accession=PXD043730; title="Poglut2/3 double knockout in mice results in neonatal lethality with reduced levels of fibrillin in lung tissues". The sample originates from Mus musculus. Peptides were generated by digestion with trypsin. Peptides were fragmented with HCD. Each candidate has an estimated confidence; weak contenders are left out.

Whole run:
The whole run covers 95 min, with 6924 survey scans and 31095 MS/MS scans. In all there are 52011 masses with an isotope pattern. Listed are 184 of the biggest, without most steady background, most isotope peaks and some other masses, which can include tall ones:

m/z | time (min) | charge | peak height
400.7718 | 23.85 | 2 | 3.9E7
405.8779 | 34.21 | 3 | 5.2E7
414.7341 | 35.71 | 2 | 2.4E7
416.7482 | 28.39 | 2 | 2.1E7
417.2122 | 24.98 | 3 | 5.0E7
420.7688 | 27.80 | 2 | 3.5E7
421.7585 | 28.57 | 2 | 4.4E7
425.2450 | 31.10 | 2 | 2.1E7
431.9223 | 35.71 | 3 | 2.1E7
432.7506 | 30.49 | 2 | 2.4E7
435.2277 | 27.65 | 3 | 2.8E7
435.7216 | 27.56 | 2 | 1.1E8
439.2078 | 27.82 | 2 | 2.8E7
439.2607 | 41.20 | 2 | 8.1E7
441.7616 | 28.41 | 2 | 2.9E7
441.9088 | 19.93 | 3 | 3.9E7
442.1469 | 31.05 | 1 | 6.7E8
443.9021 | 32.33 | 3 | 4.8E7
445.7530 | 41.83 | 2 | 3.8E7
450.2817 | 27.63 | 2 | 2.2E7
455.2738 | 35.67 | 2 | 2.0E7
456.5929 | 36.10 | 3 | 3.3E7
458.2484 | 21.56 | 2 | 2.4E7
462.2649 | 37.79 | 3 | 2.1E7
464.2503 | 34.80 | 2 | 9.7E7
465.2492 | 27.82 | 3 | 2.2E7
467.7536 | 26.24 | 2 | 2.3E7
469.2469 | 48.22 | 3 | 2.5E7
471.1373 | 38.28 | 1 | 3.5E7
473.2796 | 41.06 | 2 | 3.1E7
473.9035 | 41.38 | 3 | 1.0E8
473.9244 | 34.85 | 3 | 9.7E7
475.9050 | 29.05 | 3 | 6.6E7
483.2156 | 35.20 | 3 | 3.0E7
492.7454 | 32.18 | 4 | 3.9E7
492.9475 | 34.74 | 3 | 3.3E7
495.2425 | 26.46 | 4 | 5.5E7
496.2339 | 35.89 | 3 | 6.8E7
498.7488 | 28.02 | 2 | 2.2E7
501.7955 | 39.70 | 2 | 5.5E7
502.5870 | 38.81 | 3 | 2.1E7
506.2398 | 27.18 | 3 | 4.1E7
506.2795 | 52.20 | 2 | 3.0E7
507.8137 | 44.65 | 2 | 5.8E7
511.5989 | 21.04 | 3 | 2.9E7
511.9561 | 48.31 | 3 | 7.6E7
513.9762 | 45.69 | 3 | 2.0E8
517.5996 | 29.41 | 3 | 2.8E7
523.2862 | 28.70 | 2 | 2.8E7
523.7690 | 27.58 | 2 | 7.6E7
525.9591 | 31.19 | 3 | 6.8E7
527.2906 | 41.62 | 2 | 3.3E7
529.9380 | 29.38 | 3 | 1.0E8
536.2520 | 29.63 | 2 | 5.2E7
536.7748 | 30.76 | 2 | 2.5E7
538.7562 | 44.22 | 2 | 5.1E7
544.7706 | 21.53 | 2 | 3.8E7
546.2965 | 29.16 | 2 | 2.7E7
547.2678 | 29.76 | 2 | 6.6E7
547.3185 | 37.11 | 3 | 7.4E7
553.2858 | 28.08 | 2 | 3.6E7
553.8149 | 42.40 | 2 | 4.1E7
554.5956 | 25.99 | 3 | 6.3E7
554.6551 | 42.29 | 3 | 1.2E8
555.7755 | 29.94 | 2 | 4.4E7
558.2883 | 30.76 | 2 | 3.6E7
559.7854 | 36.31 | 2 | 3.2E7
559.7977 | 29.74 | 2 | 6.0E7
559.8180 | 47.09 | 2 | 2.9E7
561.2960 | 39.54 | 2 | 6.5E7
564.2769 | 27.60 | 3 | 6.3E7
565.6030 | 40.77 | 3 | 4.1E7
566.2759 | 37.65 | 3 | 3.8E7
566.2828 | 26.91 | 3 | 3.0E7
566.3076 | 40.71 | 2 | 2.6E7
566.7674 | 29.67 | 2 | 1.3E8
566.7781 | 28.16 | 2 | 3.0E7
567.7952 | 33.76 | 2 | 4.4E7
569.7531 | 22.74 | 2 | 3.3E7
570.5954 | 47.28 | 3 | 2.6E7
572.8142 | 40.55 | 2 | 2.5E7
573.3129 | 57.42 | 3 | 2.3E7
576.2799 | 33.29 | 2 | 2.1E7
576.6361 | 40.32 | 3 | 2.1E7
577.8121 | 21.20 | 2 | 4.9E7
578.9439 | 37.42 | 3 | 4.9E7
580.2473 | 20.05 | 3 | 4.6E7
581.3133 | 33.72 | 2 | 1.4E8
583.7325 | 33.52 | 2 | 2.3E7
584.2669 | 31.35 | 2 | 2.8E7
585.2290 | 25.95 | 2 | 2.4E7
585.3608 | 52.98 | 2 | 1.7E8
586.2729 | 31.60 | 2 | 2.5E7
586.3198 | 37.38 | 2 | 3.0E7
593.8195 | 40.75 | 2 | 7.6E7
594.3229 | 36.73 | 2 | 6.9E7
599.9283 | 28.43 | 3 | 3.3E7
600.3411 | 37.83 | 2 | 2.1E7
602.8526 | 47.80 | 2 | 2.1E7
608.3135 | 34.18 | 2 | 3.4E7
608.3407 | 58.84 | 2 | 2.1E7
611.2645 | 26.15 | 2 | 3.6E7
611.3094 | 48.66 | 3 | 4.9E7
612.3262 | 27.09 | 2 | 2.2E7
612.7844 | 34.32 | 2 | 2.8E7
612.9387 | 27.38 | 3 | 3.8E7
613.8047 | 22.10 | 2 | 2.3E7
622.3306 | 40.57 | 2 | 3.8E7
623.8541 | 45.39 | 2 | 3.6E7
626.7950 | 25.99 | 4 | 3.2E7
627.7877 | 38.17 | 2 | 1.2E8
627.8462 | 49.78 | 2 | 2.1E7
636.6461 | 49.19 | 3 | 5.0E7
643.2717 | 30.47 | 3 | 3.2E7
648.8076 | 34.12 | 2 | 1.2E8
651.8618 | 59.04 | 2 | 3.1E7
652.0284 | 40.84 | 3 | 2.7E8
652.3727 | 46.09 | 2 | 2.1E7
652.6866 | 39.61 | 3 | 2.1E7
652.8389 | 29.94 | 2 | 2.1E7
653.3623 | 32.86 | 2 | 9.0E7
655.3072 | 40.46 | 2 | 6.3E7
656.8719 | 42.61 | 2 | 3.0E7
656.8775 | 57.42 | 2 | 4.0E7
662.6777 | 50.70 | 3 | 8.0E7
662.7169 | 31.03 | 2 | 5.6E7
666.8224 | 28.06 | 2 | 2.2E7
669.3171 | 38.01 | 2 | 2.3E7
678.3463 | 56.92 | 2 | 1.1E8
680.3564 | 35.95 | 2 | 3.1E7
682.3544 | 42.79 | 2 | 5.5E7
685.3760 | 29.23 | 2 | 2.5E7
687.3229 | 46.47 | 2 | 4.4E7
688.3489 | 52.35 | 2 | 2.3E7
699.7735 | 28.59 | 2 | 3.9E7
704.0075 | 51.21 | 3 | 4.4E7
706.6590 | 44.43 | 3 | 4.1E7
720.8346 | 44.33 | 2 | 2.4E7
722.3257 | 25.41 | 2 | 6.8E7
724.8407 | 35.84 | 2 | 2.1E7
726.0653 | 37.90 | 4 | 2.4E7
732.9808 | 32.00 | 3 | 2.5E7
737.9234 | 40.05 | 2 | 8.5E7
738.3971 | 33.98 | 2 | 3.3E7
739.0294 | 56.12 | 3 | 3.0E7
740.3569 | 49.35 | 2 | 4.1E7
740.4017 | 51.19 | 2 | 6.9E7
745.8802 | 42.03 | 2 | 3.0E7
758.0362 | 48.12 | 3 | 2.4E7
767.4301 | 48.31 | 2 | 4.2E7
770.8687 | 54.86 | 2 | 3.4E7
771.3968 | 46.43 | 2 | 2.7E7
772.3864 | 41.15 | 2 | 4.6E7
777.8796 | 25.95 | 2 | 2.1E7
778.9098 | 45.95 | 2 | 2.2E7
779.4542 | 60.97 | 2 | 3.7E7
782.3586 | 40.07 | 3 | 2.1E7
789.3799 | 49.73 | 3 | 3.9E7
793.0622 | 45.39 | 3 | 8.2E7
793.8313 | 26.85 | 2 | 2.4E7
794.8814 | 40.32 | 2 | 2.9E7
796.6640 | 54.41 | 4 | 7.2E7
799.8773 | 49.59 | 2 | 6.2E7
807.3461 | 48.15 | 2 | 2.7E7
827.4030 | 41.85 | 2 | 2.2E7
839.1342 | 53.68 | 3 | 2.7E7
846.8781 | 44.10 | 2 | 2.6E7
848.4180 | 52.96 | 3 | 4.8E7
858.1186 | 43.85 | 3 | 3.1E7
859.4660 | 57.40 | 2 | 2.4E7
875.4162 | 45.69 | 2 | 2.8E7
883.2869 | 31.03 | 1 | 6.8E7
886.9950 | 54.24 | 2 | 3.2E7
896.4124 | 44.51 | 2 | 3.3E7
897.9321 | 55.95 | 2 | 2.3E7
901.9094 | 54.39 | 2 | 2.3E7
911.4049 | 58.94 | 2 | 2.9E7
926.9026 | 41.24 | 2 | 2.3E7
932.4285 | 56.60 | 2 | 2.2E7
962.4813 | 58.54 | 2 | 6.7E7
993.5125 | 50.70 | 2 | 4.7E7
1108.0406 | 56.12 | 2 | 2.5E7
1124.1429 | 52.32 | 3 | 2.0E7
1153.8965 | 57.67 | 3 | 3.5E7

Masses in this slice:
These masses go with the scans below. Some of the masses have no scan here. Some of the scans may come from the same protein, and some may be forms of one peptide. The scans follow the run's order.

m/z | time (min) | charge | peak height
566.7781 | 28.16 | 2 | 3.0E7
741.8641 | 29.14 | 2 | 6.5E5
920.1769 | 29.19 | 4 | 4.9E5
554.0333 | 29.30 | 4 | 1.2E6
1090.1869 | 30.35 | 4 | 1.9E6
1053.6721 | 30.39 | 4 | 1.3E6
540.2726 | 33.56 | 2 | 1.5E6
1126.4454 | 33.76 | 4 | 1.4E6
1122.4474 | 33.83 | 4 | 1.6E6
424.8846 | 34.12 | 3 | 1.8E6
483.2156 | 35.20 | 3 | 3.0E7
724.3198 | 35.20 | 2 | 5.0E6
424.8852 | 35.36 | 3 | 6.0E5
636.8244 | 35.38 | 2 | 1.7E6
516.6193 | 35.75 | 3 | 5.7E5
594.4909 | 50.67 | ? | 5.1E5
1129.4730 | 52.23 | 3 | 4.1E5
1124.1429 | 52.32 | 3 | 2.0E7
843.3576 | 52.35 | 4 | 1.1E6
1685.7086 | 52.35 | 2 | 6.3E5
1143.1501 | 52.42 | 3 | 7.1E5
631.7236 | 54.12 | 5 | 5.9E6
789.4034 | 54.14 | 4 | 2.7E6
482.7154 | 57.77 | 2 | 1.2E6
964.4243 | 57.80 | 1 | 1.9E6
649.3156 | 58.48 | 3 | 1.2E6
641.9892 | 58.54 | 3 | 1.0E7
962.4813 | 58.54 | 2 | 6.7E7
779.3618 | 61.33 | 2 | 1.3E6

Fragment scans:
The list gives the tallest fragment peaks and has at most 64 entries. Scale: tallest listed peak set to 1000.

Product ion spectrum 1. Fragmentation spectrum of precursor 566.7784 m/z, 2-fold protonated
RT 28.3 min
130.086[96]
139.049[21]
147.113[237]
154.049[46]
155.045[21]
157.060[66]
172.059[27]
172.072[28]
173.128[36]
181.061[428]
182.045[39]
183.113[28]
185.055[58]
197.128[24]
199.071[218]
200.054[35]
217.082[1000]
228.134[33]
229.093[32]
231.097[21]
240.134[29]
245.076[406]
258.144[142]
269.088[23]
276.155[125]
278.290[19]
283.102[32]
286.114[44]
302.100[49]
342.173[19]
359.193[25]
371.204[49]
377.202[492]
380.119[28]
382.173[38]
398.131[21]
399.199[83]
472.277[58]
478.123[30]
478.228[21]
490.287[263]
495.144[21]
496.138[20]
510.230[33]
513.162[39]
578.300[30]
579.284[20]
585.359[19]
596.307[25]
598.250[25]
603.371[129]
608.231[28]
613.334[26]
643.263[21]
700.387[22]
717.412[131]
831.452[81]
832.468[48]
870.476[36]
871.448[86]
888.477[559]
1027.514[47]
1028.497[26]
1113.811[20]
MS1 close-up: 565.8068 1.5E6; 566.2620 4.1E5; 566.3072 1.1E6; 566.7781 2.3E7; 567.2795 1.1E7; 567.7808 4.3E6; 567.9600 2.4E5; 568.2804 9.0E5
Labelled peaks:
147.113  y1 +K
276.155  y2 +E
377.202  y3 +T
490.287  y4 +L
603.371  y5 +L
717.412  y6 +N
831.452  y7 +N
888.477  y8 +G
245.076  b2 +DE
302.100  b3 +G
643.263  b6 +NNL
130.086  y1-17
258.144  y2-18
359.193  y3-18
472.277  y4-18
585.359  y5-18
700.387  y6-17
871.448  y8-17
398.131  b4-18
513.162  b5-17
217.082  a2
172.072  int(GN)
228.134  int(NL)
229.093  int(NN)
231.097  int(TE)
286.114  int(GNN)
399.199  int(GNNL)
Putative peptide: DEGNNLLTEK - confident
From: SPARC (Sparc, P07214)

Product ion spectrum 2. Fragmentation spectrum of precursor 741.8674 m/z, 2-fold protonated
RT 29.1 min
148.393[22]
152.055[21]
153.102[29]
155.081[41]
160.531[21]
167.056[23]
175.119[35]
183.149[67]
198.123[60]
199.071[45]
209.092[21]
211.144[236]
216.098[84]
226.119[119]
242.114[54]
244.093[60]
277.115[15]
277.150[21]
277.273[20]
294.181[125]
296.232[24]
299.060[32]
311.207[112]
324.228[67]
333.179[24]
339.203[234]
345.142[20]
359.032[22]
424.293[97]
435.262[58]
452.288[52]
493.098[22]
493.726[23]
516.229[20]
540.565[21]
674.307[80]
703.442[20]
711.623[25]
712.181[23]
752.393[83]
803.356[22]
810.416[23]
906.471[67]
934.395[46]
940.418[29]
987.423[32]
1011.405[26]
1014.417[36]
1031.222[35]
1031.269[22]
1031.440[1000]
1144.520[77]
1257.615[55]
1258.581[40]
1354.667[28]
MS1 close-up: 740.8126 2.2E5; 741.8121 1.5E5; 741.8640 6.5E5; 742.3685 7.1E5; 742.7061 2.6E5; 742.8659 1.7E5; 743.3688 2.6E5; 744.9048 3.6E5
Labelled peaks:
175.119  y1 +R
674.307  y5
803.356  y6 +E
934.395  y7 +M
1031.440  y8 +P
516.229  y8^2+
1144.520  y9 +I
1257.615  y10 +L
1354.667  y11 +P
226.119  b2 +[Carbamidomethyl]-AP
339.203  b3 +L
452.288  b4 +I
1014.417  y8-17
198.123  a2
311.207  a3
424.293  a4
183.149  int(PL-28)
211.144  int(PL)
324.228  int(PLI)
Putative peptide: [Carbamidomethyl]-APLIPMEHC[Carbamidomethyl]TTR - leaning
From: SPARC (Sparc, P07214), if the peptide is right

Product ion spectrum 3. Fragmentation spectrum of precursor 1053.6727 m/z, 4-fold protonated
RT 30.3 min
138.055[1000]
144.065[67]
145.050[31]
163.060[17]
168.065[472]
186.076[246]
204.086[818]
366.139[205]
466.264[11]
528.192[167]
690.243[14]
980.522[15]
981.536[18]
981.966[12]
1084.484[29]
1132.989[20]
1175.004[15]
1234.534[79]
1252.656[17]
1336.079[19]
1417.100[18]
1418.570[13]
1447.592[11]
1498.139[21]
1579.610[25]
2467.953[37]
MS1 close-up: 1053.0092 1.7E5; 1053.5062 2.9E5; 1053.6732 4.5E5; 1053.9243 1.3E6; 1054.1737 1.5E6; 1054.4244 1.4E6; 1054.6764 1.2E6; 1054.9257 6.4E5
Labelled peaks: no ion series assigned
Putative peptide: no peptide assigned

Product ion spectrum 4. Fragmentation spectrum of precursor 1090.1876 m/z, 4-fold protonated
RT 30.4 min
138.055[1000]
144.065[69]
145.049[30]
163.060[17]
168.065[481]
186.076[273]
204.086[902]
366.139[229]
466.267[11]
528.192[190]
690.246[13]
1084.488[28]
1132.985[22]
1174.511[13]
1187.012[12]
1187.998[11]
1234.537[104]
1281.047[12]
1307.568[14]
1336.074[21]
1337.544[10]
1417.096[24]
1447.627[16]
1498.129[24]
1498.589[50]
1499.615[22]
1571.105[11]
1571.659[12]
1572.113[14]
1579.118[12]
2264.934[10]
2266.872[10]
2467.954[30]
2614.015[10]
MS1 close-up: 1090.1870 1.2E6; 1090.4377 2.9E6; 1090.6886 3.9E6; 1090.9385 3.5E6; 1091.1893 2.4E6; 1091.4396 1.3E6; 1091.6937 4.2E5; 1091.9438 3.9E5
Labelled peaks:
466.267  y4
1084.488  y9
1447.627  y12 +TFD
690.246  b6
1337.544  b12-18
138.055  HexNAc fragment
144.065  HexNAc fragment
168.065  HexNAc-2H2O
186.076  HexNAc-H2O
204.086  HexNAc
366.139  HexHexNAc
528.192  Hex2HexNAc
1132.985  Y0^2+
1234.537  Y1^2+
1307.568  Y1+Fuc^2+
1336.074  Y2^2+
1417.096  Y3^2+
1498.129  Y4^2+
1579.118  Y5^2+
2264.934  Y0
Putative peptide: VC[Carbamidomethyl]SNDN[Glycan:HexNAc4Hex7Fuc1]KTFDSSC[Carbamidomethyl]HFFATK - fairly confident
From: SPARC (Sparc, P07214)

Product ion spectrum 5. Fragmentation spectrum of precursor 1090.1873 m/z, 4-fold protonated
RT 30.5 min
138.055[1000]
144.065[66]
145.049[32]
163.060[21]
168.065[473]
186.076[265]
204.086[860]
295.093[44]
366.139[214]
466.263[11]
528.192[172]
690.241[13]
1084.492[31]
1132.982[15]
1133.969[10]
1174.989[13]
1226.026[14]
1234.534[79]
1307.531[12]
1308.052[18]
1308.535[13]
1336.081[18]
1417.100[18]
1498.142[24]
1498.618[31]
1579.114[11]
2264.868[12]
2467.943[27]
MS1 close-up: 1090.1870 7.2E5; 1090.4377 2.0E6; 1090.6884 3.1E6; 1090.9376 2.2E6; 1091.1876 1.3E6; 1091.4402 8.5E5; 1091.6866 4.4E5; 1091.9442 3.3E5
Labelled peaks: no ion series assigned
Putative peptide: none found

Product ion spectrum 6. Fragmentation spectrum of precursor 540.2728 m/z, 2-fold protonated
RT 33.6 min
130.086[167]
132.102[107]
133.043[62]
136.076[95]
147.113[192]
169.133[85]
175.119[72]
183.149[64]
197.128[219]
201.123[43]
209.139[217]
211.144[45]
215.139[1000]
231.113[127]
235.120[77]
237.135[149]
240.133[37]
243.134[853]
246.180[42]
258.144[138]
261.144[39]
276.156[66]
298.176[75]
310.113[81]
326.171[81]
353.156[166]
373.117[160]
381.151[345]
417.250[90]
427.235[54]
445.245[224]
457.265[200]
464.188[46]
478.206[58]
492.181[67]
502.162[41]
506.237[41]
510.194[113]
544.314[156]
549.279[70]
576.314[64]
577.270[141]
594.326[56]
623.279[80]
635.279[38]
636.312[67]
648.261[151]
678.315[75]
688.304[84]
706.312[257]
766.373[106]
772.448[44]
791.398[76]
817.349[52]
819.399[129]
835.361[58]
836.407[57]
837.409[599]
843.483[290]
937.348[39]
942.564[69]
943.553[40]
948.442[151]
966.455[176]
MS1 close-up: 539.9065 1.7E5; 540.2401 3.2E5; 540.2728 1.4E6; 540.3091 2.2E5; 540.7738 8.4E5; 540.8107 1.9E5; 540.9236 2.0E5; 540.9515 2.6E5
Labelled peaks:
132.102  y1 +L
261.144  y2 +E
457.265  y4 +PV
594.326  y5 +H
766.373  y7 +GD
837.409  y8 +A
966.455  y9 +E
243.134  b2 +LE
623.279  b6
819.399  b8 +PV
948.442  b9 +E
576.314  y5-18
215.139  a2
169.133  int(PV-28)
197.128  int(PV)
235.120  int(HP)
310.113  int(GDH)
326.171  int(PVE)
381.151  int(AGDH)
Putative peptide: LEAGDHPVEL - confident
From: SPARC (Sparc, P07214)

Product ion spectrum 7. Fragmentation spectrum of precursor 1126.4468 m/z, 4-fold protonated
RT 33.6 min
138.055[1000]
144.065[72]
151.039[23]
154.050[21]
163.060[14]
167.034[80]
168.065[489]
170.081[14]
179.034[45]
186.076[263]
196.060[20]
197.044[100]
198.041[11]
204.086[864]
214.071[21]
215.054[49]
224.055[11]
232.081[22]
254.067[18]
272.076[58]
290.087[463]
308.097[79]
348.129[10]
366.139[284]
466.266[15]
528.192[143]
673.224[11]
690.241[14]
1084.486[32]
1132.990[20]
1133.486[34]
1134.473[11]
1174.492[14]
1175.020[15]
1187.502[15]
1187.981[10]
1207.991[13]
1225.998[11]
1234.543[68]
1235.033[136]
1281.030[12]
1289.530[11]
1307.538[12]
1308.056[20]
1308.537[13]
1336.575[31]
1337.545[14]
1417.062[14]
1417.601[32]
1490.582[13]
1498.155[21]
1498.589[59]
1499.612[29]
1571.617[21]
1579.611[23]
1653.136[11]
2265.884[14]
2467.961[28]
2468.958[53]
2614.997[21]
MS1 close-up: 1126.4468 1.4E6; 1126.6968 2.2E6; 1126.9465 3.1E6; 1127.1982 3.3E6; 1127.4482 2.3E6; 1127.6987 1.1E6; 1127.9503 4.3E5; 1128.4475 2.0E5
Labelled peaks: no ion series assigned
Putative peptide: not identified

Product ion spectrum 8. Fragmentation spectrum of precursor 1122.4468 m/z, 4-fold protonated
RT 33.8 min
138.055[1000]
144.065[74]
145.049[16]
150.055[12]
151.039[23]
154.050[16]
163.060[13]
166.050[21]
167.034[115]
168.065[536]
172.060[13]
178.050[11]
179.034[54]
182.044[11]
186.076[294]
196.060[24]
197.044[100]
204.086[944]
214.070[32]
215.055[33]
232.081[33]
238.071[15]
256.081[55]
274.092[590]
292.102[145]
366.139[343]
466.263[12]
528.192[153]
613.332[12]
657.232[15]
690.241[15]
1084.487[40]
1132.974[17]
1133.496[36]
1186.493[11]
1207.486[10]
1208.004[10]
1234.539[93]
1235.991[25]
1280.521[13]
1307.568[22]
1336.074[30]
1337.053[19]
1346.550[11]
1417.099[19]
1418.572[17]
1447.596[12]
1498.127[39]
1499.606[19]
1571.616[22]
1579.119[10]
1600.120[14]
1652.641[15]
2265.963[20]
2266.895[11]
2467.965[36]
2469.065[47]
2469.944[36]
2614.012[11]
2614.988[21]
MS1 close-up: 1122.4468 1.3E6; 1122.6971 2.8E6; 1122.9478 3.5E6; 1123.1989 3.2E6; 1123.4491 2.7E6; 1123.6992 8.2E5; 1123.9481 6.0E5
Labelled peaks:
466.263  y4
613.332  y5 +F
1084.487  y9
690.241  b6
1652.641  b14
138.055  HexNAc fragment
144.065  HexNAc fragment
168.065  HexNAc-2H2O
186.076  HexNAc-H2O
204.086  HexNAc
274.092  NeuAc-H2O
292.102  NeuAc
366.139  HexHexNAc
528.192  Hex2HexNAc
657.232  HexHexNAcNeuAc
1132.974  Y0^2+
1234.539  Y1^2+
1307.568  Y1+Fuc^2+
1336.074  Y2^2+
1417.099  Y3^2+
1498.127  Y4^2+
1579.119  Y5^2+
Putative peptide: VC[Carbamidomethyl]SNDN[Glycan:HexNAc4Hex6Fuc1NeuAc1]KTFDSSC[Carbamidomethyl]HFFATK - fairly confident
From: SPARC (Sparc, P07214)

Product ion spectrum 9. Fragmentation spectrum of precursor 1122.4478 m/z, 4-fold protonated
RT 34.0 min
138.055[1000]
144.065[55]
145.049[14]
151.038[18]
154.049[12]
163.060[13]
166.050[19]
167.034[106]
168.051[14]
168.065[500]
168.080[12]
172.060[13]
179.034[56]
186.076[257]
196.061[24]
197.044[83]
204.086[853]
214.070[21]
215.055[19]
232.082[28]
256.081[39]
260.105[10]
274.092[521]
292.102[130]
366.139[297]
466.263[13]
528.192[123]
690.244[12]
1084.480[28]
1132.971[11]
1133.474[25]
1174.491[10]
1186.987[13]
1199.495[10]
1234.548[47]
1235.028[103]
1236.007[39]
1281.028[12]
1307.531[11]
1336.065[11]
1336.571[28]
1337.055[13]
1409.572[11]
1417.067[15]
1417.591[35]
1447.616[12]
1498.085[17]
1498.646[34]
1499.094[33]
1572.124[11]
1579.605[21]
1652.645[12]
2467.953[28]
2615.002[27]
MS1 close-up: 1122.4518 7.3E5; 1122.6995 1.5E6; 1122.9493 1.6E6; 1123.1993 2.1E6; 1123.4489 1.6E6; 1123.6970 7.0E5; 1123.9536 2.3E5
Labelled peaks:
466.263  y4
1084.480  y9
1199.495  y10 +D
1447.616  y12 +TF
260.105  b2 +VC[Carbamidomethyl]
690.244  b6
1652.645  b14
138.055  HexNAc fragment
144.065  HexNAc fragment
168.065  HexNAc-2H2O
186.076  HexNAc-H2O
204.086  HexNAc
274.092  NeuAc-H2O
292.102  NeuAc
366.139  HexHexNAc
528.192  Hex2HexNAc
1132.971  Y0^2+
1307.531  Y1+Fuc^2+
1336.065  Y2^2+
1417.067  Y3^2+
1133.474  Y0^2+ isotope
1336.571  Y2^2+ isotope
Putative peptide: VC[Carbamidomethyl]SNDNKTFDSSC[Carbamidomethyl]HFFATK with an N-glycan of about 2222 Da, composition not settled - fairly confident
From: SPARC (Sparc, P07214)

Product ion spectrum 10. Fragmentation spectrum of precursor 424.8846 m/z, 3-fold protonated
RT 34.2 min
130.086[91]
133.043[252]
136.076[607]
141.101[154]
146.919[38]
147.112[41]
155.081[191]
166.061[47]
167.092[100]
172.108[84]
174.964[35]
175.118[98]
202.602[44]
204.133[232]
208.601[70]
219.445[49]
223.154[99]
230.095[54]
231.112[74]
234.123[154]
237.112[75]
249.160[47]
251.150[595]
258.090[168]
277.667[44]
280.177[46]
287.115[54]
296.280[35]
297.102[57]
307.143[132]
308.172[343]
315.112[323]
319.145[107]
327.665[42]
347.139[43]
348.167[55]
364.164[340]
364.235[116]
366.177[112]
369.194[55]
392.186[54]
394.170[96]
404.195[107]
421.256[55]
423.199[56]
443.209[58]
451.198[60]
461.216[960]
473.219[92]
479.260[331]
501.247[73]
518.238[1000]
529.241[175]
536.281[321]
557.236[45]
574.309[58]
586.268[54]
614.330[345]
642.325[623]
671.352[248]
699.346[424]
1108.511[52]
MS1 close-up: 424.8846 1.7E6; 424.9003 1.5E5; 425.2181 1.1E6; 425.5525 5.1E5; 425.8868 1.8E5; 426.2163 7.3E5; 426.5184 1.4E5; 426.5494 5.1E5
Labelled peaks:
147.112  y1 +K
307.143  y2 +C[Carbamidomethyl]
404.195  y3 +P
202.602  y3^2+
461.216  y4 +G
231.112  y4^2+
574.309  y5 +I
251.150  b2 +LH
364.235  b3 +L
536.281  b4 +D[Carbamidomethyl]
699.346  b5 +Y
130.086  y1-17
443.209  y4-18
1108.511  b9-18
223.154  a2
671.352  a5
315.112  int(GPC[Carbamidomethyl])
423.199  int(HLD[Carbamidomethyl])
133.043  imm. C(cam)
136.076  imm. Y
Putative peptide: LHLD[Carbamidomethyl]YIGPC[Carbamidomethyl]K - doubtful; alternatively LHLDYIGPC[Carbamidomethyl]K[Carbamidomethyl] - doubtful; alternatively [Carbamidomethyl]-LHLDYIGPC[Carbamidomethyl]K - doubtful
The doubt is over which residue is modified.
From: SPARC (Sparc, P07214), if the peptide is right

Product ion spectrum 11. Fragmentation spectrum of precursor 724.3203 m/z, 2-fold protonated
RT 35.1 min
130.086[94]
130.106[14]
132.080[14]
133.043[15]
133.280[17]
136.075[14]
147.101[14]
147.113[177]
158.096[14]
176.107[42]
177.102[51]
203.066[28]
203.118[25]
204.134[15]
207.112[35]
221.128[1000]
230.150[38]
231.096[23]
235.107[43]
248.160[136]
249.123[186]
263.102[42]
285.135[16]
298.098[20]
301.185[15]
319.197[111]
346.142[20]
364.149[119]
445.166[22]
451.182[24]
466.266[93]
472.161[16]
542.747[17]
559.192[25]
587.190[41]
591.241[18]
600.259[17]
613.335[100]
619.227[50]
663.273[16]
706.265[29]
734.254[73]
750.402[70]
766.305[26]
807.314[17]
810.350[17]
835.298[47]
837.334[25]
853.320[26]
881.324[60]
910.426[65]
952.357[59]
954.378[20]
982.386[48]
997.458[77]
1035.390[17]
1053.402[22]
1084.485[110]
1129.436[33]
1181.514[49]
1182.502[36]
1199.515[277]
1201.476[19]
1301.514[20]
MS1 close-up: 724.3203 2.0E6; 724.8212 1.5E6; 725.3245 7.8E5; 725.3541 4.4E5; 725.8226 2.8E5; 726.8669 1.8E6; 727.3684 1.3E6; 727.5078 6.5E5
Labelled peaks:
147.113  y1 +K
248.160  y2 +T
319.197  y3 +A
466.266  y4 +F
613.335  y5 +F
910.426  y7 +C[Carbamidomethyl]H
997.458  y8 +S
1084.485  y9 +S
542.747  y9^2+
1199.515  y10 +D
600.259  y10^2+
249.123  b2 +TF
364.149  b3 +D
451.182  b4 +S
835.298  b7 +SC[Carbamidomethyl]H
1129.436  b9 +FF
1301.514  b11 +AT
130.086  y1-17
230.150  y2-18
301.185  y3-18
1181.514  y10-18
346.142  b3-18
221.128  a2
203.066  int(DS)
235.107  int(FD-28)
263.102  int(FD)
285.135  int(HF)
298.098  int(C[Carbamidomethyl]H)
445.166  int(C[Carbamidomethyl]HF)
472.161  int(SSC[Carbamidomethyl]H)
133.043  imm. C(cam)
Putative peptide: TFDSSC[Carbamidomethyl]HFFATK - confident
From: SPARC (Sparc, P07214)

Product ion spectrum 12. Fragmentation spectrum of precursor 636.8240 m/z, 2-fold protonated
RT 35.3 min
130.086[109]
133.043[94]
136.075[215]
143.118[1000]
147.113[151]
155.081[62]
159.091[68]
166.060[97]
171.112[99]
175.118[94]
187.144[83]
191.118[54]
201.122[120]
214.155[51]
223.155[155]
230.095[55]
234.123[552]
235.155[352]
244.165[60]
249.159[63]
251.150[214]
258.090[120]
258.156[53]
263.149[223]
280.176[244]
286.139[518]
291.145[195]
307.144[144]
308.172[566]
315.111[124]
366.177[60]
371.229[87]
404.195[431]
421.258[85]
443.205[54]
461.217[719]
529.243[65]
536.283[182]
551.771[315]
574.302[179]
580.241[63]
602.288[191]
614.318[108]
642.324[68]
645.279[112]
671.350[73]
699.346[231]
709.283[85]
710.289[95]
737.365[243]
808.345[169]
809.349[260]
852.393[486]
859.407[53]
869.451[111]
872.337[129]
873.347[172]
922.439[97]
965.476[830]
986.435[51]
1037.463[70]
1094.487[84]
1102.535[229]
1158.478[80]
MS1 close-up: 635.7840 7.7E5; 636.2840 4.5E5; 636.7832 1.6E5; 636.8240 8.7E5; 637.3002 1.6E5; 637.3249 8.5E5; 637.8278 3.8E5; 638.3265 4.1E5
Labelled peaks:
147.113  y1 +K
307.144  y2 +C[Carbamidomethyl]
404.195  y3 +P
461.217  y4 +G
574.302  y5 +I
737.365  y6 +Y
852.393  y7 +D
965.476  y8 +L
1102.535  y9 +H
551.771  y9^2+
171.112  b1 +[Carbamidomethyl]-L
308.172  b2 +H
421.258  b3 +L
536.283  b4 +D
699.346  b5 +Y
869.451  b7 +IG
130.086  y1-17
443.205  y4-18
143.118  a1
280.176  a2
671.350  a5
155.081  int(GP)
223.155  int(HL-28)
230.095  int(PC[Carbamidomethyl]-28)
251.150  int(HL)
258.090  int(PC[Carbamidomethyl])
315.111  int(GPC[Carbamidomethyl])
366.177  int(HLD)
529.243  int(HLDY)
133.043  imm. C(cam)
136.075  imm. Y
Putative peptide: [Carbamidomethyl]-LHLDYIGPC[Carbamidomethyl]K - fairly confident
From: SPARC (Sparc, P07214)

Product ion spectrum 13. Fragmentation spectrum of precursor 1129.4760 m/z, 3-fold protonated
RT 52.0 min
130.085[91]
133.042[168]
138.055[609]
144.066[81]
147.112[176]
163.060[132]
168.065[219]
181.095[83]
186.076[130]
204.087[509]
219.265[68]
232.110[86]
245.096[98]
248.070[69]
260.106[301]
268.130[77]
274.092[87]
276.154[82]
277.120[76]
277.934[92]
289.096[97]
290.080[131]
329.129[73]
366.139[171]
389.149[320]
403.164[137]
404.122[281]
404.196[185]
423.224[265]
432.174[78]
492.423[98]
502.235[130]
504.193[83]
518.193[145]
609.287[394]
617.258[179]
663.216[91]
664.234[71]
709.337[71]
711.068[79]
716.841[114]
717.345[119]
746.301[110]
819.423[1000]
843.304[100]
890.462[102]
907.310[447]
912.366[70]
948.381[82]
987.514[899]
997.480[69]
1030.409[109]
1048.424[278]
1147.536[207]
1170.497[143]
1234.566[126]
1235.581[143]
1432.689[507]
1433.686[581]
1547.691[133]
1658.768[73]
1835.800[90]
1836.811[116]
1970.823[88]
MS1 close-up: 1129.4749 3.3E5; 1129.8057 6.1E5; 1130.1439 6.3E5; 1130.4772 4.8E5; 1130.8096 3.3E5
Labelled peaks:
147.112  y1 +K
276.154  y2 +E
423.224  y3 +F
609.287  y5 +GE
819.423  y7 +PI
890.462  y8 +A
987.514  y9 +P
1147.536  y10 +C[Carbamidomethyl]
1234.566  y11 +S
1432.689  y13 +PT
716.841  y13^2+
1547.691  y14 +D
1835.800  y16 +C[Carbamidomethyl]Q
260.106  b2 +VC[Carbamidomethyl]
389.149  b3 +E
502.235  b4 +L
617.258  b5 +D
746.301  b6 +E
1048.424  b9 +SNT
130.085  y1-17
1030.409  b9-18
232.110  a2
245.096  int(PM[Oxidation])
248.070  int(SC[Carbamidomethyl])
277.120  int(EF)
289.096  int(C[Carbamidomethyl]Q)
290.080  int(C[Carbamidomethyl]E)
329.129  int(C[Carbamidomethyl]PA)
403.164  int(C[Carbamidomethyl]EL)
404.122  int(C[Carbamidomethyl]QD)
432.174  int(ESNT)
504.193  int(PM[Oxidation]C[Carbamidomethyl]V)
518.193  int(C[Carbamidomethyl]ELD)
133.042  imm. C(cam)
717.345  y13^2+ isotope
1433.686  y13 isotope
1836.811  y16 isotope
Putative peptide: VC[Carbamidomethyl]ELDESNTPM[Oxidation]C[Carbamidomethyl]VC[Carbamidomethyl]QDPTSC[Carbamidomethyl]PAPIGEFEK - confident
From: SPARC (Sparc, P07214)

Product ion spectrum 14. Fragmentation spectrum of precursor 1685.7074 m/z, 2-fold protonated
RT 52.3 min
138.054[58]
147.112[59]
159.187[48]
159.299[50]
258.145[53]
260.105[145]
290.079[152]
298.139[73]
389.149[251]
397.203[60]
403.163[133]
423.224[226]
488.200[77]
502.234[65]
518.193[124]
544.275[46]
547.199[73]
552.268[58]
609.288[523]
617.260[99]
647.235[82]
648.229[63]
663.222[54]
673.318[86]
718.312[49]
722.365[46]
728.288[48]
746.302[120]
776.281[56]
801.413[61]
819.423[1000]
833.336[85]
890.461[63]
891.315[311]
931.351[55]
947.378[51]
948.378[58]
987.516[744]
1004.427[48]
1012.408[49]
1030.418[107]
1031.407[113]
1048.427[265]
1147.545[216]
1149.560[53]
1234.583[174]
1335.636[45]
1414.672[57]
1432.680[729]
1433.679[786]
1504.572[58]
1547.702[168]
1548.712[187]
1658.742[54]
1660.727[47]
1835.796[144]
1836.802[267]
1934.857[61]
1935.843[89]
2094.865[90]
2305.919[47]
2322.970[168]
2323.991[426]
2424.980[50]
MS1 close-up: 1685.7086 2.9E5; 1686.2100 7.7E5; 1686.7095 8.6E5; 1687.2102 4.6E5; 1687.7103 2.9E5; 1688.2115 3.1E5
Against scan 13, this peptide measures about 16.01 Da lighter. Recurring here: that scan's y7, y8, y9, y10, y11, y13, y14 and y16.
Labelled peaks:
147.112  y1 +K
423.224  y3 +FE
552.268  y4 +E
609.288  y5 +G
722.365  y6 +I
819.423  y7 +P
890.461  y8 +A
987.516  y9 +P
1147.545  y10 +C[Carbamidomethyl]
1234.583  y11 +S
1335.636  y12 +T
1432.680  y13 +P
1547.702  y14 +D
1835.796  y16 +C[Carbamidomethyl]Q
1934.857  y17 +V
2322.970  y20 +PMC[Carbamidomethyl]
260.105  b2 +VC[Carbamidomethyl]
389.149  b3 +E
502.234  b4 +L
617.260  b5 +D
746.302  b6 +E
833.336  b7 +S
947.378  b8 +N
1048.427  b9 +T
258.145  y2-18
801.413  y7-18
1414.672  y13-18
1658.742  y15-17
728.288  b6-18
1030.418  b9-18
1031.407  b9-17
718.312  a6
290.079  int(C[Carbamidomethyl]E)
403.163  int(C[Carbamidomethyl]EL)
488.200  int(PMC[Carbamidomethyl]V)
518.193  int(C[Carbamidomethyl]ELD)
544.275  int(PIGEF)
648.229  int(PMC[Carbamidomethyl]VC[Carbamidomethyl])
673.318  int(PIGEFE)
948.378  b8 isotope
1433.679  y13 isotope
1548.712  y14 isotope
1836.802  y16 isotope
2323.991  y20 isotope
Putative peptide: VC[Carbamidomethyl]ELDESNTPMC[Carbamidomethyl]VC[Carbamidomethyl]QDPTSC[Carbamidomethyl]PAPIGEFEK - confident
From: SPARC (Sparc, P07214)

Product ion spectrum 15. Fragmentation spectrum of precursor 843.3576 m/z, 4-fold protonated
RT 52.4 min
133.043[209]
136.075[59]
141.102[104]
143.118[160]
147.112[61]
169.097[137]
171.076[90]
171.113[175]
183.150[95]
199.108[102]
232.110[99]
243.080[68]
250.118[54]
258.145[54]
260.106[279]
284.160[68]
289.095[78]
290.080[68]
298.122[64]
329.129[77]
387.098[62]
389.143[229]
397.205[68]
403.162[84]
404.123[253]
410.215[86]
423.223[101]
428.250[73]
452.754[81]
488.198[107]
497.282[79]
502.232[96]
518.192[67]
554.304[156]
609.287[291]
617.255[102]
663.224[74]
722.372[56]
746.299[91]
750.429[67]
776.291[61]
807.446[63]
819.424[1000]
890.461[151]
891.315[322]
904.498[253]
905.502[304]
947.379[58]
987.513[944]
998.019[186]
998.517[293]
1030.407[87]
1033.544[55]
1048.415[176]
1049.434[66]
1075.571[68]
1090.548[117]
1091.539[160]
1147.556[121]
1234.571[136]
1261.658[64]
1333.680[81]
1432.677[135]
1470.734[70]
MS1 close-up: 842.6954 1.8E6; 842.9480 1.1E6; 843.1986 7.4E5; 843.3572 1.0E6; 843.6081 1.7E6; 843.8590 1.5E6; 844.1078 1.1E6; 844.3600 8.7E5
The same neutral mass as scan 14, in a different charge state and at about the same time. Recurring here: scan 14's y3, y5, y6, y7, y8, y9, y11 and y13.
Labelled peaks:
147.112  y1 +K
423.223  y3 +FE
609.287  y5 +GE
722.372  y6 +I
819.424  y7 +P
410.215  y7^2+
890.461  y8 +A
987.513  y9 +P
1234.571  y11 +SC[Carbamidomethyl]
1432.677  y13 +PT
260.106  b2 +VC[Carbamidomethyl]
502.232  b4 +EL
617.255  b5 +D
746.299  b6 +E
947.379  b8 +SN
1048.415  b9 +T
258.145  y2-18
1030.407  b9-18
232.110  a2
141.102  int(PA-28)
143.118  int(IG-28)
169.097  int(PA)
171.113  int(IG)
199.108  int(TP)
289.095  int(C[Carbamidomethyl]Q)
290.080  int(C[Carbamidomethyl]E)
329.129  int(C[Carbamidomethyl]PA)
397.205  int(PIGE)
403.162  int(C[Carbamidomethyl]EL)
404.123  int(C[Carbamidomethyl]QD)
488.198  int(PMC[Carbamidomethyl]V)
518.192  int(C[Carbamidomethyl]ELD)
776.291  int(PMC[Carbamidomethyl]VC[Carbamidomethyl]Q)
133.043  imm. C(cam)
Putative peptide: VC[Carbamidomethyl]ELDESNTPMC[Carbamidomethyl]VC[Carbamidomethyl]QDPTSC[Carbamidomethyl]PAPIGEFEK - confident
From: SPARC (Sparc, P07214)

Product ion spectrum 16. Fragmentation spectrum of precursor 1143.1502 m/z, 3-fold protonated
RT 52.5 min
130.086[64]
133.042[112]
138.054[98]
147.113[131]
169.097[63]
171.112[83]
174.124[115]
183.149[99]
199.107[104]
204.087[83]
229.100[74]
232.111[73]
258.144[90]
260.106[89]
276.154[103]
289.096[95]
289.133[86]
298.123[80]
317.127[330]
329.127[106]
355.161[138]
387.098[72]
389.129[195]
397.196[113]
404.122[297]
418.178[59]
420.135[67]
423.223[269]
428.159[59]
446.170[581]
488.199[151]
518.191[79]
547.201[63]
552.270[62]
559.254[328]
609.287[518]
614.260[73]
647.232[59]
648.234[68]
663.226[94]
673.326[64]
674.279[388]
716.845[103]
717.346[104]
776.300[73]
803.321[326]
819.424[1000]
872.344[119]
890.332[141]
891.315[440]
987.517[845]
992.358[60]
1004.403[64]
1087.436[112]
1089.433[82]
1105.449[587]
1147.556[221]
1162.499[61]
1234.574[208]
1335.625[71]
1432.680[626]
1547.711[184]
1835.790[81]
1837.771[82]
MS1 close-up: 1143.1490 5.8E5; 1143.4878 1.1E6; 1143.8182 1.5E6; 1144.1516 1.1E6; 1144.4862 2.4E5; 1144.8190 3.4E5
Relative to scan 15, this peptide measures about 57.03 Da heavier. Recurring here: that scan's y1, y3, y5, y7, y9, y11 and y13. Moved by the same mass: scan 15's b2 to 317.127, b4 to 559.254, b5 to 674.279, b6 to 803.321, b8 to 1004.403.
Labelled peaks:
147.113  y1 +K
276.154  y2 +E
423.223  y3 +F
552.270  y4 +E
609.287  y5 +G
819.424  y7 +PI
987.517  y9 +PA
1147.556  y10 +C[Carbamidomethyl]
1234.574  y11 +S
1335.625  y12 +T
1432.680  y13 +P
716.845  y13^2+
1547.711  y14 +D
1835.790  y16 +C[Carbamidomethyl]Q
317.127  b2 +[Carbamidomethyl]-VC[Carbamidomethyl]
446.170  b3 +E
559.254  b4 +L
674.279  b5 +D
803.321  b6 +E
1004.403  b8 +SN
1105.449  b9 +T
130.086  y1-17
258.144  y2-18
428.159  b3-18
872.344  b7-18
1087.436  b9-18
289.133  a2
418.178  a3
169.097  int(PA)
171.112  int(IG)
199.107  int(TP)
229.100  int(PM)
232.111  int(C[Carbamidomethyl]V-28)
260.106  int(C[Carbamidomethyl]V)
289.096  int(C[Carbamidomethyl]Q)
329.127  int(C[Carbamidomethyl]PA)
389.129  int(PMC[Carbamidomethyl])
404.122  int(C[Carbamidomethyl]QD)
420.135  int(C[Carbamidomethyl]VC[Carbamidomethyl])
488.199  int(PMC[Carbamidomethyl]V)
518.191  int(C[Carbamidomethyl]ELD)
614.260  int(PTSC[Carbamidomethyl]PA)
648.234  int(PMC[Carbamidomethyl]VC[Carbamidomethyl])
133.042  imm. C(cam)
717.346  y13^2+ isotope
Putative peptide: [Carbamidomethyl]-VC[Carbamidomethyl]ELDESNTPMC[Carbamidomethyl]VC[Carbamidomethyl]QDPTSC[Carbamidomethyl]PAPIGEFEK - leaning
From: SPARC (Sparc, P07214), if the peptide is right

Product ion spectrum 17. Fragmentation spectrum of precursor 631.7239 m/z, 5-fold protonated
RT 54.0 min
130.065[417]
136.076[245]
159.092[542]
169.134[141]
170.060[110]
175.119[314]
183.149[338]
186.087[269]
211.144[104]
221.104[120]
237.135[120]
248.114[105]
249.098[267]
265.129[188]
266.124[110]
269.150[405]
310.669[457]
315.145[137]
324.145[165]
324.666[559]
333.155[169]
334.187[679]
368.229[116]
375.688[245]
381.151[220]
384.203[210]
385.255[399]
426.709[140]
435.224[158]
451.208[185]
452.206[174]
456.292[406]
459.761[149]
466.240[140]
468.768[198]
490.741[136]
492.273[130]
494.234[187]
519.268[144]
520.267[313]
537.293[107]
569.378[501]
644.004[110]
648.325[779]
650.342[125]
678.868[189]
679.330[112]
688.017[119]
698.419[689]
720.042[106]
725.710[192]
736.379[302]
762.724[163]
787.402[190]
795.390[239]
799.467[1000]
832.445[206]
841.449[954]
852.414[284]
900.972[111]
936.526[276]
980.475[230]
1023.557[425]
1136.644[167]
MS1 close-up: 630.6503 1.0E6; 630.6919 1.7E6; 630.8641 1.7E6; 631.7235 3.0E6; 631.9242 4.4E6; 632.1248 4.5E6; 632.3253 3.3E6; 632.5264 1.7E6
Labelled peaks:
175.119  y1 +R
385.255  y3 +PL
456.292  y4 +A
569.378  y5 +L
698.419  y6 +E
799.467  y7 +T
936.526  y8 +H
468.768  y8^2+
1023.557  y9 +S
1136.644  y10 +L
678.868  y12^2+ +GY
736.379  y13^2+ +D
841.449  y15^2+ +PI
688.017  y18^3+ +DQH
725.710  y19^3+ +L
787.402  y21^3+ +GQ
334.187  b3 +PVH
520.267  b4 +W
648.325  b5 +Q
324.666  b5^2+
795.390  b6 +F
852.414  b7 +G
426.709  b7^2+
980.475  b8 +Q
490.741  b8^2+
368.229  y3-17
459.761  y8-18^2+
832.445  y15-18^2+
900.972  y16-18^2+
169.134  a2
492.273  a4
183.149  int(PI-28)
186.087  int(GQ)
211.144  int(PI)
237.135  int(VH)
266.124  int(QH)
315.145  int(WQ)
324.145  int(HW)
333.155  int(QFG)
381.151  int(DQH)
452.206  int(HWQ)
494.234  int(LDQH)
136.076  imm. Y
159.092  imm. W
Putative peptide: PVHWQFGQLDQHPIDGYLSHTELAPLR - confident
From: SPARC (Sparc, P07214)

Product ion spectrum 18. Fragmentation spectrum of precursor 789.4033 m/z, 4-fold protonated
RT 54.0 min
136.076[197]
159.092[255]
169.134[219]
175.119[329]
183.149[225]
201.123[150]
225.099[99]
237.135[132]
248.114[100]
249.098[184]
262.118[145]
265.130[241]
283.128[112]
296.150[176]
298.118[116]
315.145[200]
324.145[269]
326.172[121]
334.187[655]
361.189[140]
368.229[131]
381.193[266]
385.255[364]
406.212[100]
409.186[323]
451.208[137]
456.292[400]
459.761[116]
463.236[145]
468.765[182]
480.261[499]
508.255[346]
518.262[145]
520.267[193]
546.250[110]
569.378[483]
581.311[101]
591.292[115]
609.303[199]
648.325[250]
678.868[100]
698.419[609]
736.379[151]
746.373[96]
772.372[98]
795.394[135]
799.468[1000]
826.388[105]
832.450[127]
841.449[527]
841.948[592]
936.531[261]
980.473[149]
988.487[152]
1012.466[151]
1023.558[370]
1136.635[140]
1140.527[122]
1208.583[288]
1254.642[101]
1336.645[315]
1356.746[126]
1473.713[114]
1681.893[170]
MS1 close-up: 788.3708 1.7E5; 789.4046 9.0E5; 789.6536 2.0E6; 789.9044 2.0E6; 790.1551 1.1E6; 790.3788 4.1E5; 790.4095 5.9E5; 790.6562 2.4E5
The same neutral mass as scan 17, at another charge and at about the same time. Recurring here: that scan's y7, y8, y8^2+, y9, y10, y12^2+, y13^2+ and y15^2+.
Labelled peaks:
175.119  y1 +R
385.255  y3 +PL
456.292  y4 +A
569.378  y5 +L
698.419  y6 +E
799.468  y7 +T
936.531  y8 +H
468.765  y8^2+
1023.558  y9 +S
1136.635  y10 +L
678.868  y12^2+ +GY
736.379  y13^2+ +D
1681.893  y15 +PI
841.449  y15^2+
334.187  b3 +PVH
520.267  b4 +W
648.325  b5 +Q
795.394  b6 +F
980.473  b8 +GQ
1208.583  b10 +LD
1336.645  b11 +Q
1473.713  b12 +H
368.229  y3-17
459.761  y8-18^2+
832.450  y15-18^2+
169.134  a2
201.123  int(LS)
225.099  int(SH)
237.135  int(VH)
296.150  int(HW-28)
315.145  int(WQ)
324.145  int(HW)
326.172  int(PID)
136.076  imm. Y
159.092  imm. W
841.948  y15^2+ isotope
Putative peptide: PVHWQFGQLDQHPIDGYLSHTELAPLR - confident
From: SPARC (Sparc, P07214)

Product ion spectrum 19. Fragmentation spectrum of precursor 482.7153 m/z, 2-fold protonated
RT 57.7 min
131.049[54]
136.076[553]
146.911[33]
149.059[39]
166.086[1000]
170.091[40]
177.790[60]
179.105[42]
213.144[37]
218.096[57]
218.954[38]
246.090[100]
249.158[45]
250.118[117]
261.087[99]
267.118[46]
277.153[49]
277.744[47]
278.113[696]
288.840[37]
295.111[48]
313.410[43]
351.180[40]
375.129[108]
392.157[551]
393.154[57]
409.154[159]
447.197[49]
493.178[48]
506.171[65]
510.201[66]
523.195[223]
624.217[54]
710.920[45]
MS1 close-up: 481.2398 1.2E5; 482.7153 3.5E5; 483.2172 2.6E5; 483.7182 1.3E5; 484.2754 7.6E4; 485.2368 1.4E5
Labelled peaks:
166.086  y1 +F
278.113  b2 +NY
392.157  b3 +N
523.195  b4 +M
261.087  b2-17
375.129  b3-17
506.171  b4-17
250.118  a2
218.096  int(NM-28)
246.090  int(NM)
249.158  int(YI-28)
267.118  int(MY-28)
277.153  int(YI)
295.111  int(MY)
409.154  int(YNM)
136.076  imm. Y
Putative peptide: NYNMYIF - fairly confident
From: SPARC (Sparc, P07214)

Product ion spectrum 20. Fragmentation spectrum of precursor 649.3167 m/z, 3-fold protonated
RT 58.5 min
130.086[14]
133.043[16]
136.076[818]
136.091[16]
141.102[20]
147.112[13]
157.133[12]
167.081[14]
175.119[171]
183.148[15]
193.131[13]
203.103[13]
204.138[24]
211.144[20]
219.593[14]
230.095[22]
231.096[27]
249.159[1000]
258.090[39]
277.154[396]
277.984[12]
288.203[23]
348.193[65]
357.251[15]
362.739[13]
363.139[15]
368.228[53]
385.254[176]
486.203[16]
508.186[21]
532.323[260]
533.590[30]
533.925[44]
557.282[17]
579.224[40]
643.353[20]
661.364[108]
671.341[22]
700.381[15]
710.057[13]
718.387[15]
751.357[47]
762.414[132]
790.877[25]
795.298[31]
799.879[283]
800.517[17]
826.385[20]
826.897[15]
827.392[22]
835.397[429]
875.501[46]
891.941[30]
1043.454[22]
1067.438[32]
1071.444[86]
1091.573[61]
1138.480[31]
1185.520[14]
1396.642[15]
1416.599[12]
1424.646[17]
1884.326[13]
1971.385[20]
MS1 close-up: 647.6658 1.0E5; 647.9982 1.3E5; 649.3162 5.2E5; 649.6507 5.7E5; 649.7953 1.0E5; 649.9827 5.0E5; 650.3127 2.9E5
Labelled peaks:
175.119  y1 +R
288.203  y2 +L
385.254  y3 +P
193.131  y3^2+
532.323  y4 +F
661.364  y5 +E
762.414  y6 +T
875.501  y7 +L
1091.573  y9 +SE
671.341  y11^2+ +LD[Cation:Na]
751.357  y12^2+ +C[Carbamidomethyl]
799.879  y13^2+ +P
533.590  y13^3+
835.397  y14^2+ +A
891.941  y15^2+ +I
277.154  b2 +YI
348.193  b3 +A
1071.444  b9
136.091  y2-17^2+
368.228  y3-17
643.353  y5-18
790.877  y13-18^2+
826.385  y14-18^2+
249.159  a2
1043.454  a9
183.148  int(PL-28)
203.103  int(TE-28)
211.144  int(PL)
230.095  int(PC[Carbamidomethyl]-28)
231.096  int(TE)
258.090  int(PC[Carbamidomethyl])
508.186  int(PC[Carbamidomethyl]LD[Cation:Na])
133.043  imm. C(cam)
136.076  imm. Y
533.925  y13^3+ isotope
Putative peptide: YIAPC[Carbamidomethyl]LDSELTEFPLR plus a sodium ion in place of a proton (+21.982 Da), site not determined - fairly confident
From: SPARC (Sparc, P07214)

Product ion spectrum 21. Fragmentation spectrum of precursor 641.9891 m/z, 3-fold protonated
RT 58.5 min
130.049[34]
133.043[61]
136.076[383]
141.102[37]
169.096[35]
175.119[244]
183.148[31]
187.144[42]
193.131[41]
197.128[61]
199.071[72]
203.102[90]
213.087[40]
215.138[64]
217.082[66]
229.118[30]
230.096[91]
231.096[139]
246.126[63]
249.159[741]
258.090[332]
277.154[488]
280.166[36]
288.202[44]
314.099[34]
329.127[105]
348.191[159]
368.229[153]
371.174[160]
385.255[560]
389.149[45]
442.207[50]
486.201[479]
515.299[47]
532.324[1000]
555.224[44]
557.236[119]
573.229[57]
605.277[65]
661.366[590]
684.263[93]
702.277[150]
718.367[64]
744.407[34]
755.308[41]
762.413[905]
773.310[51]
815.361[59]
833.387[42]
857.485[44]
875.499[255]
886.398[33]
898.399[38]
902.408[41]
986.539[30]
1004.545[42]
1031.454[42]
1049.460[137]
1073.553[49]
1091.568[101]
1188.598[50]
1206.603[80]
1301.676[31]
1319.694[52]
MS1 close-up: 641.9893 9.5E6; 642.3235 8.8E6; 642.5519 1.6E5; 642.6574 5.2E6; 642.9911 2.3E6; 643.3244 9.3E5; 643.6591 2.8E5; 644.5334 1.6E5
Against scan 20, this peptide measures about 21.98 Da lighter. The peaks in common include that scan's y2, y3, y3^2+, y4, y5, y6, y7 and y9. Shifted by that mass: scan 20's b9 to 1049.460.
Labelled peaks:
175.119  y1 +R
288.202  y2 +L
385.255  y3 +P
193.131  y3^2+
532.324  y4 +F
661.366  y5 +E
762.413  y6 +T
875.499  y7 +L
1004.545  y8 +E
1091.568  y9 +S
1206.603  y10 +D
1319.694  y11 +L
277.154  b2 +YI
348.191  b3 +A
605.277  b5 +PC[Carbamidomethyl]
833.387  b7 +LD
1049.460  b9 +SE
368.229  y3-17
515.299  y4-17
744.407  y6-18
857.485  y7-18
1073.553  y9-18
1188.598  y10-18
1301.676  y11-18
902.408  b8-18
1031.454  b9-18
249.159  a2
141.102  int(AP-28)
169.096  int(AP)
187.144  int(LT-28)
197.128  int(LT-18)
199.071  int(SE-18)
203.102  int(TE-28)
213.087  int(TE-18)
215.138  int(LT)
217.082  int(SE)
229.118  int(LD)
230.096  int(PC[Carbamidomethyl]-28)
231.096  int(TE)
258.090  int(PC[Carbamidomethyl])
329.127  int(APC[Carbamidomethyl])
371.174  int(PC[Carbamidomethyl]L)
389.149  int(C[Carbamidomethyl]LD)
486.201  int(PC[Carbamidomethyl]LD)
573.229  int(PC[Carbamidomethyl]LDS)
702.277  int(PC[Carbamidomethyl]LDSE)
133.043  imm. C(cam)
136.076  imm. Y
Putative peptide: YIAPC[Carbamidomethyl]LDSELTEFPLR - confident
From: SPARC (Sparc, P07214)

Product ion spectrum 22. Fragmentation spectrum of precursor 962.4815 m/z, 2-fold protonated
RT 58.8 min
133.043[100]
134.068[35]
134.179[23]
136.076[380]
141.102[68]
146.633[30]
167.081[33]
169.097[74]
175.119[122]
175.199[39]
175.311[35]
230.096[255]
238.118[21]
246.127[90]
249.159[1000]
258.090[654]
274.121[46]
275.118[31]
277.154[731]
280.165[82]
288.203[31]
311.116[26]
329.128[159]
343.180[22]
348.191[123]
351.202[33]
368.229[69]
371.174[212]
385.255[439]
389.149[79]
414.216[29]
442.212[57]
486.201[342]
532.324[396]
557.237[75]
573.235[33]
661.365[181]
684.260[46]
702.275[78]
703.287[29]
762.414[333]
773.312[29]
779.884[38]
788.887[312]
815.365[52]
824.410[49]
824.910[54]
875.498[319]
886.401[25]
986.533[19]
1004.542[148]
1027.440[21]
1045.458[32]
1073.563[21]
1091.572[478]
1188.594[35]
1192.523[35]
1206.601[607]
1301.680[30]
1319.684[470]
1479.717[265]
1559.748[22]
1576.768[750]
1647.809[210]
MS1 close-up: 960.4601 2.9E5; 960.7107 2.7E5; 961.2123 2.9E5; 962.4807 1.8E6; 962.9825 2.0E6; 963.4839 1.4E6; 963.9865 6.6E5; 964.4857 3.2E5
Same neutral mass as scan 21, at another charge and at about the same time. Recurring here: scan 21's y4, y5, y6, y7, y8, y9, y10 and y11.
Labelled peaks:
175.119  y1 +R
288.203  y2 +L
385.255  y3 +P
532.324  y4 +F
661.365  y5 +E
762.414  y6 +T
875.498  y7 +L
1004.542  y8 +E
1091.572  y9 +S
1206.601  y10 +D
1319.684  y11 +L
1479.717  y12 +C[Carbamidomethyl]
1576.768  y13 +P
788.887  y13^2+
1647.809  y14 +A
824.410  y14^2+
277.154  b2 +YI
348.191  b3 +A
368.229  y3-17
986.533  y8-18
1073.563  y9-18
1188.594  y10-18
1301.680  y11-18
1559.748  y13-17
779.884  y13-18^2+
249.159  a2
141.102  int(AP-28)
169.097  int(AP)
230.096  int(PC[Carbamidomethyl]-28)
246.127  int(C[Carbamidomethyl]L-28)
258.090  int(PC[Carbamidomethyl])
274.121  int(C[Carbamidomethyl]L)
329.128  int(APC[Carbamidomethyl])
371.174  int(PC[Carbamidomethyl]L)
389.149  int(C[Carbamidomethyl]LD)
442.212  int(IAPC[Carbamidomethyl])
486.201  int(PC[Carbamidomethyl]LD)
573.235  int(PC[Carbamidomethyl]LDS)
702.275  int(PC[Carbamidomethyl]LDSE)
133.043  imm. C(cam)
136.076  imm. Y
824.910  y14^2+ isotope
Putative peptide: YIAPC[Carbamidomethyl]LDSELTEFPLR - confident
From: SPARC (Sparc, P07214)

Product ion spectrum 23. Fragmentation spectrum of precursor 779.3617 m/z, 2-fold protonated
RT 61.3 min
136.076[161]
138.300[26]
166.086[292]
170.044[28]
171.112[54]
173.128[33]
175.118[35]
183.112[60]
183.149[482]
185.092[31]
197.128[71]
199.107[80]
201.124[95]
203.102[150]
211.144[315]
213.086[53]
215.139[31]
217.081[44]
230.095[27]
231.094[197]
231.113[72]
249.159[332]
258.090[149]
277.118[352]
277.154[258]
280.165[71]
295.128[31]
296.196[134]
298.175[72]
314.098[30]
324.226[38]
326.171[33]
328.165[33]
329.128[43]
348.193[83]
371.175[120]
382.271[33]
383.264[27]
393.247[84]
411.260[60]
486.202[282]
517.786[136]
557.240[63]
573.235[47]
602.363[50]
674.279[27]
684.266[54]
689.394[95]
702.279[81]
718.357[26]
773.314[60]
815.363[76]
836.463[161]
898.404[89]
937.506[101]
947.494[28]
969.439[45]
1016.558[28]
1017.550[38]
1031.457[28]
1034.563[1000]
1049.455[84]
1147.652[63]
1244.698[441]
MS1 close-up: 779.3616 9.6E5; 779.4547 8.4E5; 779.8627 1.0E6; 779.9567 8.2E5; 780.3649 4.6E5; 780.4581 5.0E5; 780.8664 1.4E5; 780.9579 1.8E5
Against scan 21, the neutral mass is about 366.24 Da lighter. Recurring here: that scan's b2, b3 and b9. Shifted by that mass: scan 21's y4 to 166.086 (y1 here), y5 to 295.128 (y2 here).
Labelled peaks:
166.086  y1 +F
295.128  y2 +E
277.154  b2 +YI
348.193  b3 +A
718.357  b6 +PC[Carbamidomethyl]L
1049.455  b9 +DSE
277.118  y2-18
1031.457  b9-18
249.159  a2
329.128  int(APC[Carbamidomethyl])
371.175  int(PC[Carbamidomethyl]L)
486.202  int(PC[Carbamidomethyl]LD)
573.235  int(PC[Carbamidomethyl]LDS)
702.279  int(PC[Carbamidomethyl]LDSE)
136.076  imm. Y
Putative peptide: YIAPC[Carbamidomethyl]LDSELTEF - confident
From: SPARC (Sparc, P07214)

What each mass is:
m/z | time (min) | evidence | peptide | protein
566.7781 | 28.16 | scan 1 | DEGNNLLTEK | Sparc
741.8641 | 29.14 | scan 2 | [Carbamidomethyl]-APLIPMEHC[Carbamidomethyl]TTR (uncertain) | Sparc, if the peptide is right
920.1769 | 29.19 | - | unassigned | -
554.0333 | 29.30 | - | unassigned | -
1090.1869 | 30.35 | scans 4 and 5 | VC[Carbamidomethyl]SNDN[Glycan:HexNAc4Hex7Fuc1]KTFDSSC[Carbamidomethyl]HFFATK | Sparc
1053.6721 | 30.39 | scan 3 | unassigned | -
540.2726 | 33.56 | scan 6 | LEAGDHPVEL | Sparc
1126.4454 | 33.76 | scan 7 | unassigned | -
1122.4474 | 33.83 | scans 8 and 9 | VC[Carbamidomethyl]SNDN[Glycan:HexNAc4Hex6Fuc1NeuAc1]KTFDSSC[Carbamidomethyl]HFFATK | Sparc
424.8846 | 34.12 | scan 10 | LHLD[Carbamidomethyl]YIGPC[Carbamidomethyl]K (only a guess) | Sparc, if the peptide is right
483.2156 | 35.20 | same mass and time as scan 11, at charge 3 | TFDSSC[Carbamidomethyl]HFFATK | Sparc
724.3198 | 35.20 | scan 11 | TFDSSC[Carbamidomethyl]HFFATK | Sparc
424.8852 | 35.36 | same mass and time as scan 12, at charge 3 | [Carbamidomethyl]-LHLDYIGPC[Carbamidomethyl]K | Sparc
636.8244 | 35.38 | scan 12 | [Carbamidomethyl]-LHLDYIGPC[Carbamidomethyl]K | Sparc
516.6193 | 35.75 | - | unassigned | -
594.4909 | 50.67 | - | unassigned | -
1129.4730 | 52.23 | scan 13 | VC[Carbamidomethyl]ELDESNTPM[Oxidation]C[Carbamidomethyl]VC[Carbamidomethyl]QDPTSC[Carbamidomethyl]PAPIGEFEK | Sparc
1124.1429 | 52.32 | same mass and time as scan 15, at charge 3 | VC[Carbamidomethyl]ELDESNTPMC[Carbamidomethyl]VC[Carbamidomethyl]QDPTSC[Carbamidomethyl]PAPIGEFEK | Sparc
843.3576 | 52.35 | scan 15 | VC[Carbamidomethyl]ELDESNTPMC[Carbamidomethyl]VC[Carbamidomethyl]QDPTSC[Carbamidomethyl]PAPIGEFEK | Sparc
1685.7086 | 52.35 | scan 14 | VC[Carbamidomethyl]ELDESNTPMC[Carbamidomethyl]VC[Carbamidomethyl]QDPTSC[Carbamidomethyl]PAPIGEFEK | Sparc
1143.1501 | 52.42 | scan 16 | [Carbamidomethyl]-VC[Carbamidomethyl]ELDESNTPMC[Carbamidomethyl]VC[Carbamidomethyl]QDPTSC[Carbamidomethyl]PAPIGEFEK (uncertain) | Sparc, if the peptide is right
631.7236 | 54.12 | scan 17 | PVHWQFGQLDQHPIDGYLSHTELAPLR | Sparc
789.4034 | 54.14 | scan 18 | PVHWQFGQLDQHPIDGYLSHTELAPLR | Sparc
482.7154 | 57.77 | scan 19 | NYNMYIF | Sparc
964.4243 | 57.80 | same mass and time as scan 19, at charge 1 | NYNMYIF | Sparc
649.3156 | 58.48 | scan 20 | YIAPC[Carbamidomethyl]LDSELTEFPLR plus a sodium ion in place of a proton (+21.982 Da), site not determined | Sparc
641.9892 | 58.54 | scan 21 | YIAPC[Carbamidomethyl]LDSELTEFPLR | Sparc
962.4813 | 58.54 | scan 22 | YIAPC[Carbamidomethyl]LDSELTEFPLR | Sparc
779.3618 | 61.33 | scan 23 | YIAPC[Carbamidomethyl]LDSELTEF | Sparc

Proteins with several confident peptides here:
- Scans 1, 4, 6, 8, 9, 11, 12, 13, 14, 15, 17, 18, 19, 20, 21, 22 and 23: 10 peptides of SPARC (Sparc, P07214). These scans cover residues 81-128, 140-165, 181-190, 205-214 and 222-255 of its 302 residues. Scans 2, 10 and 16 may belong here too.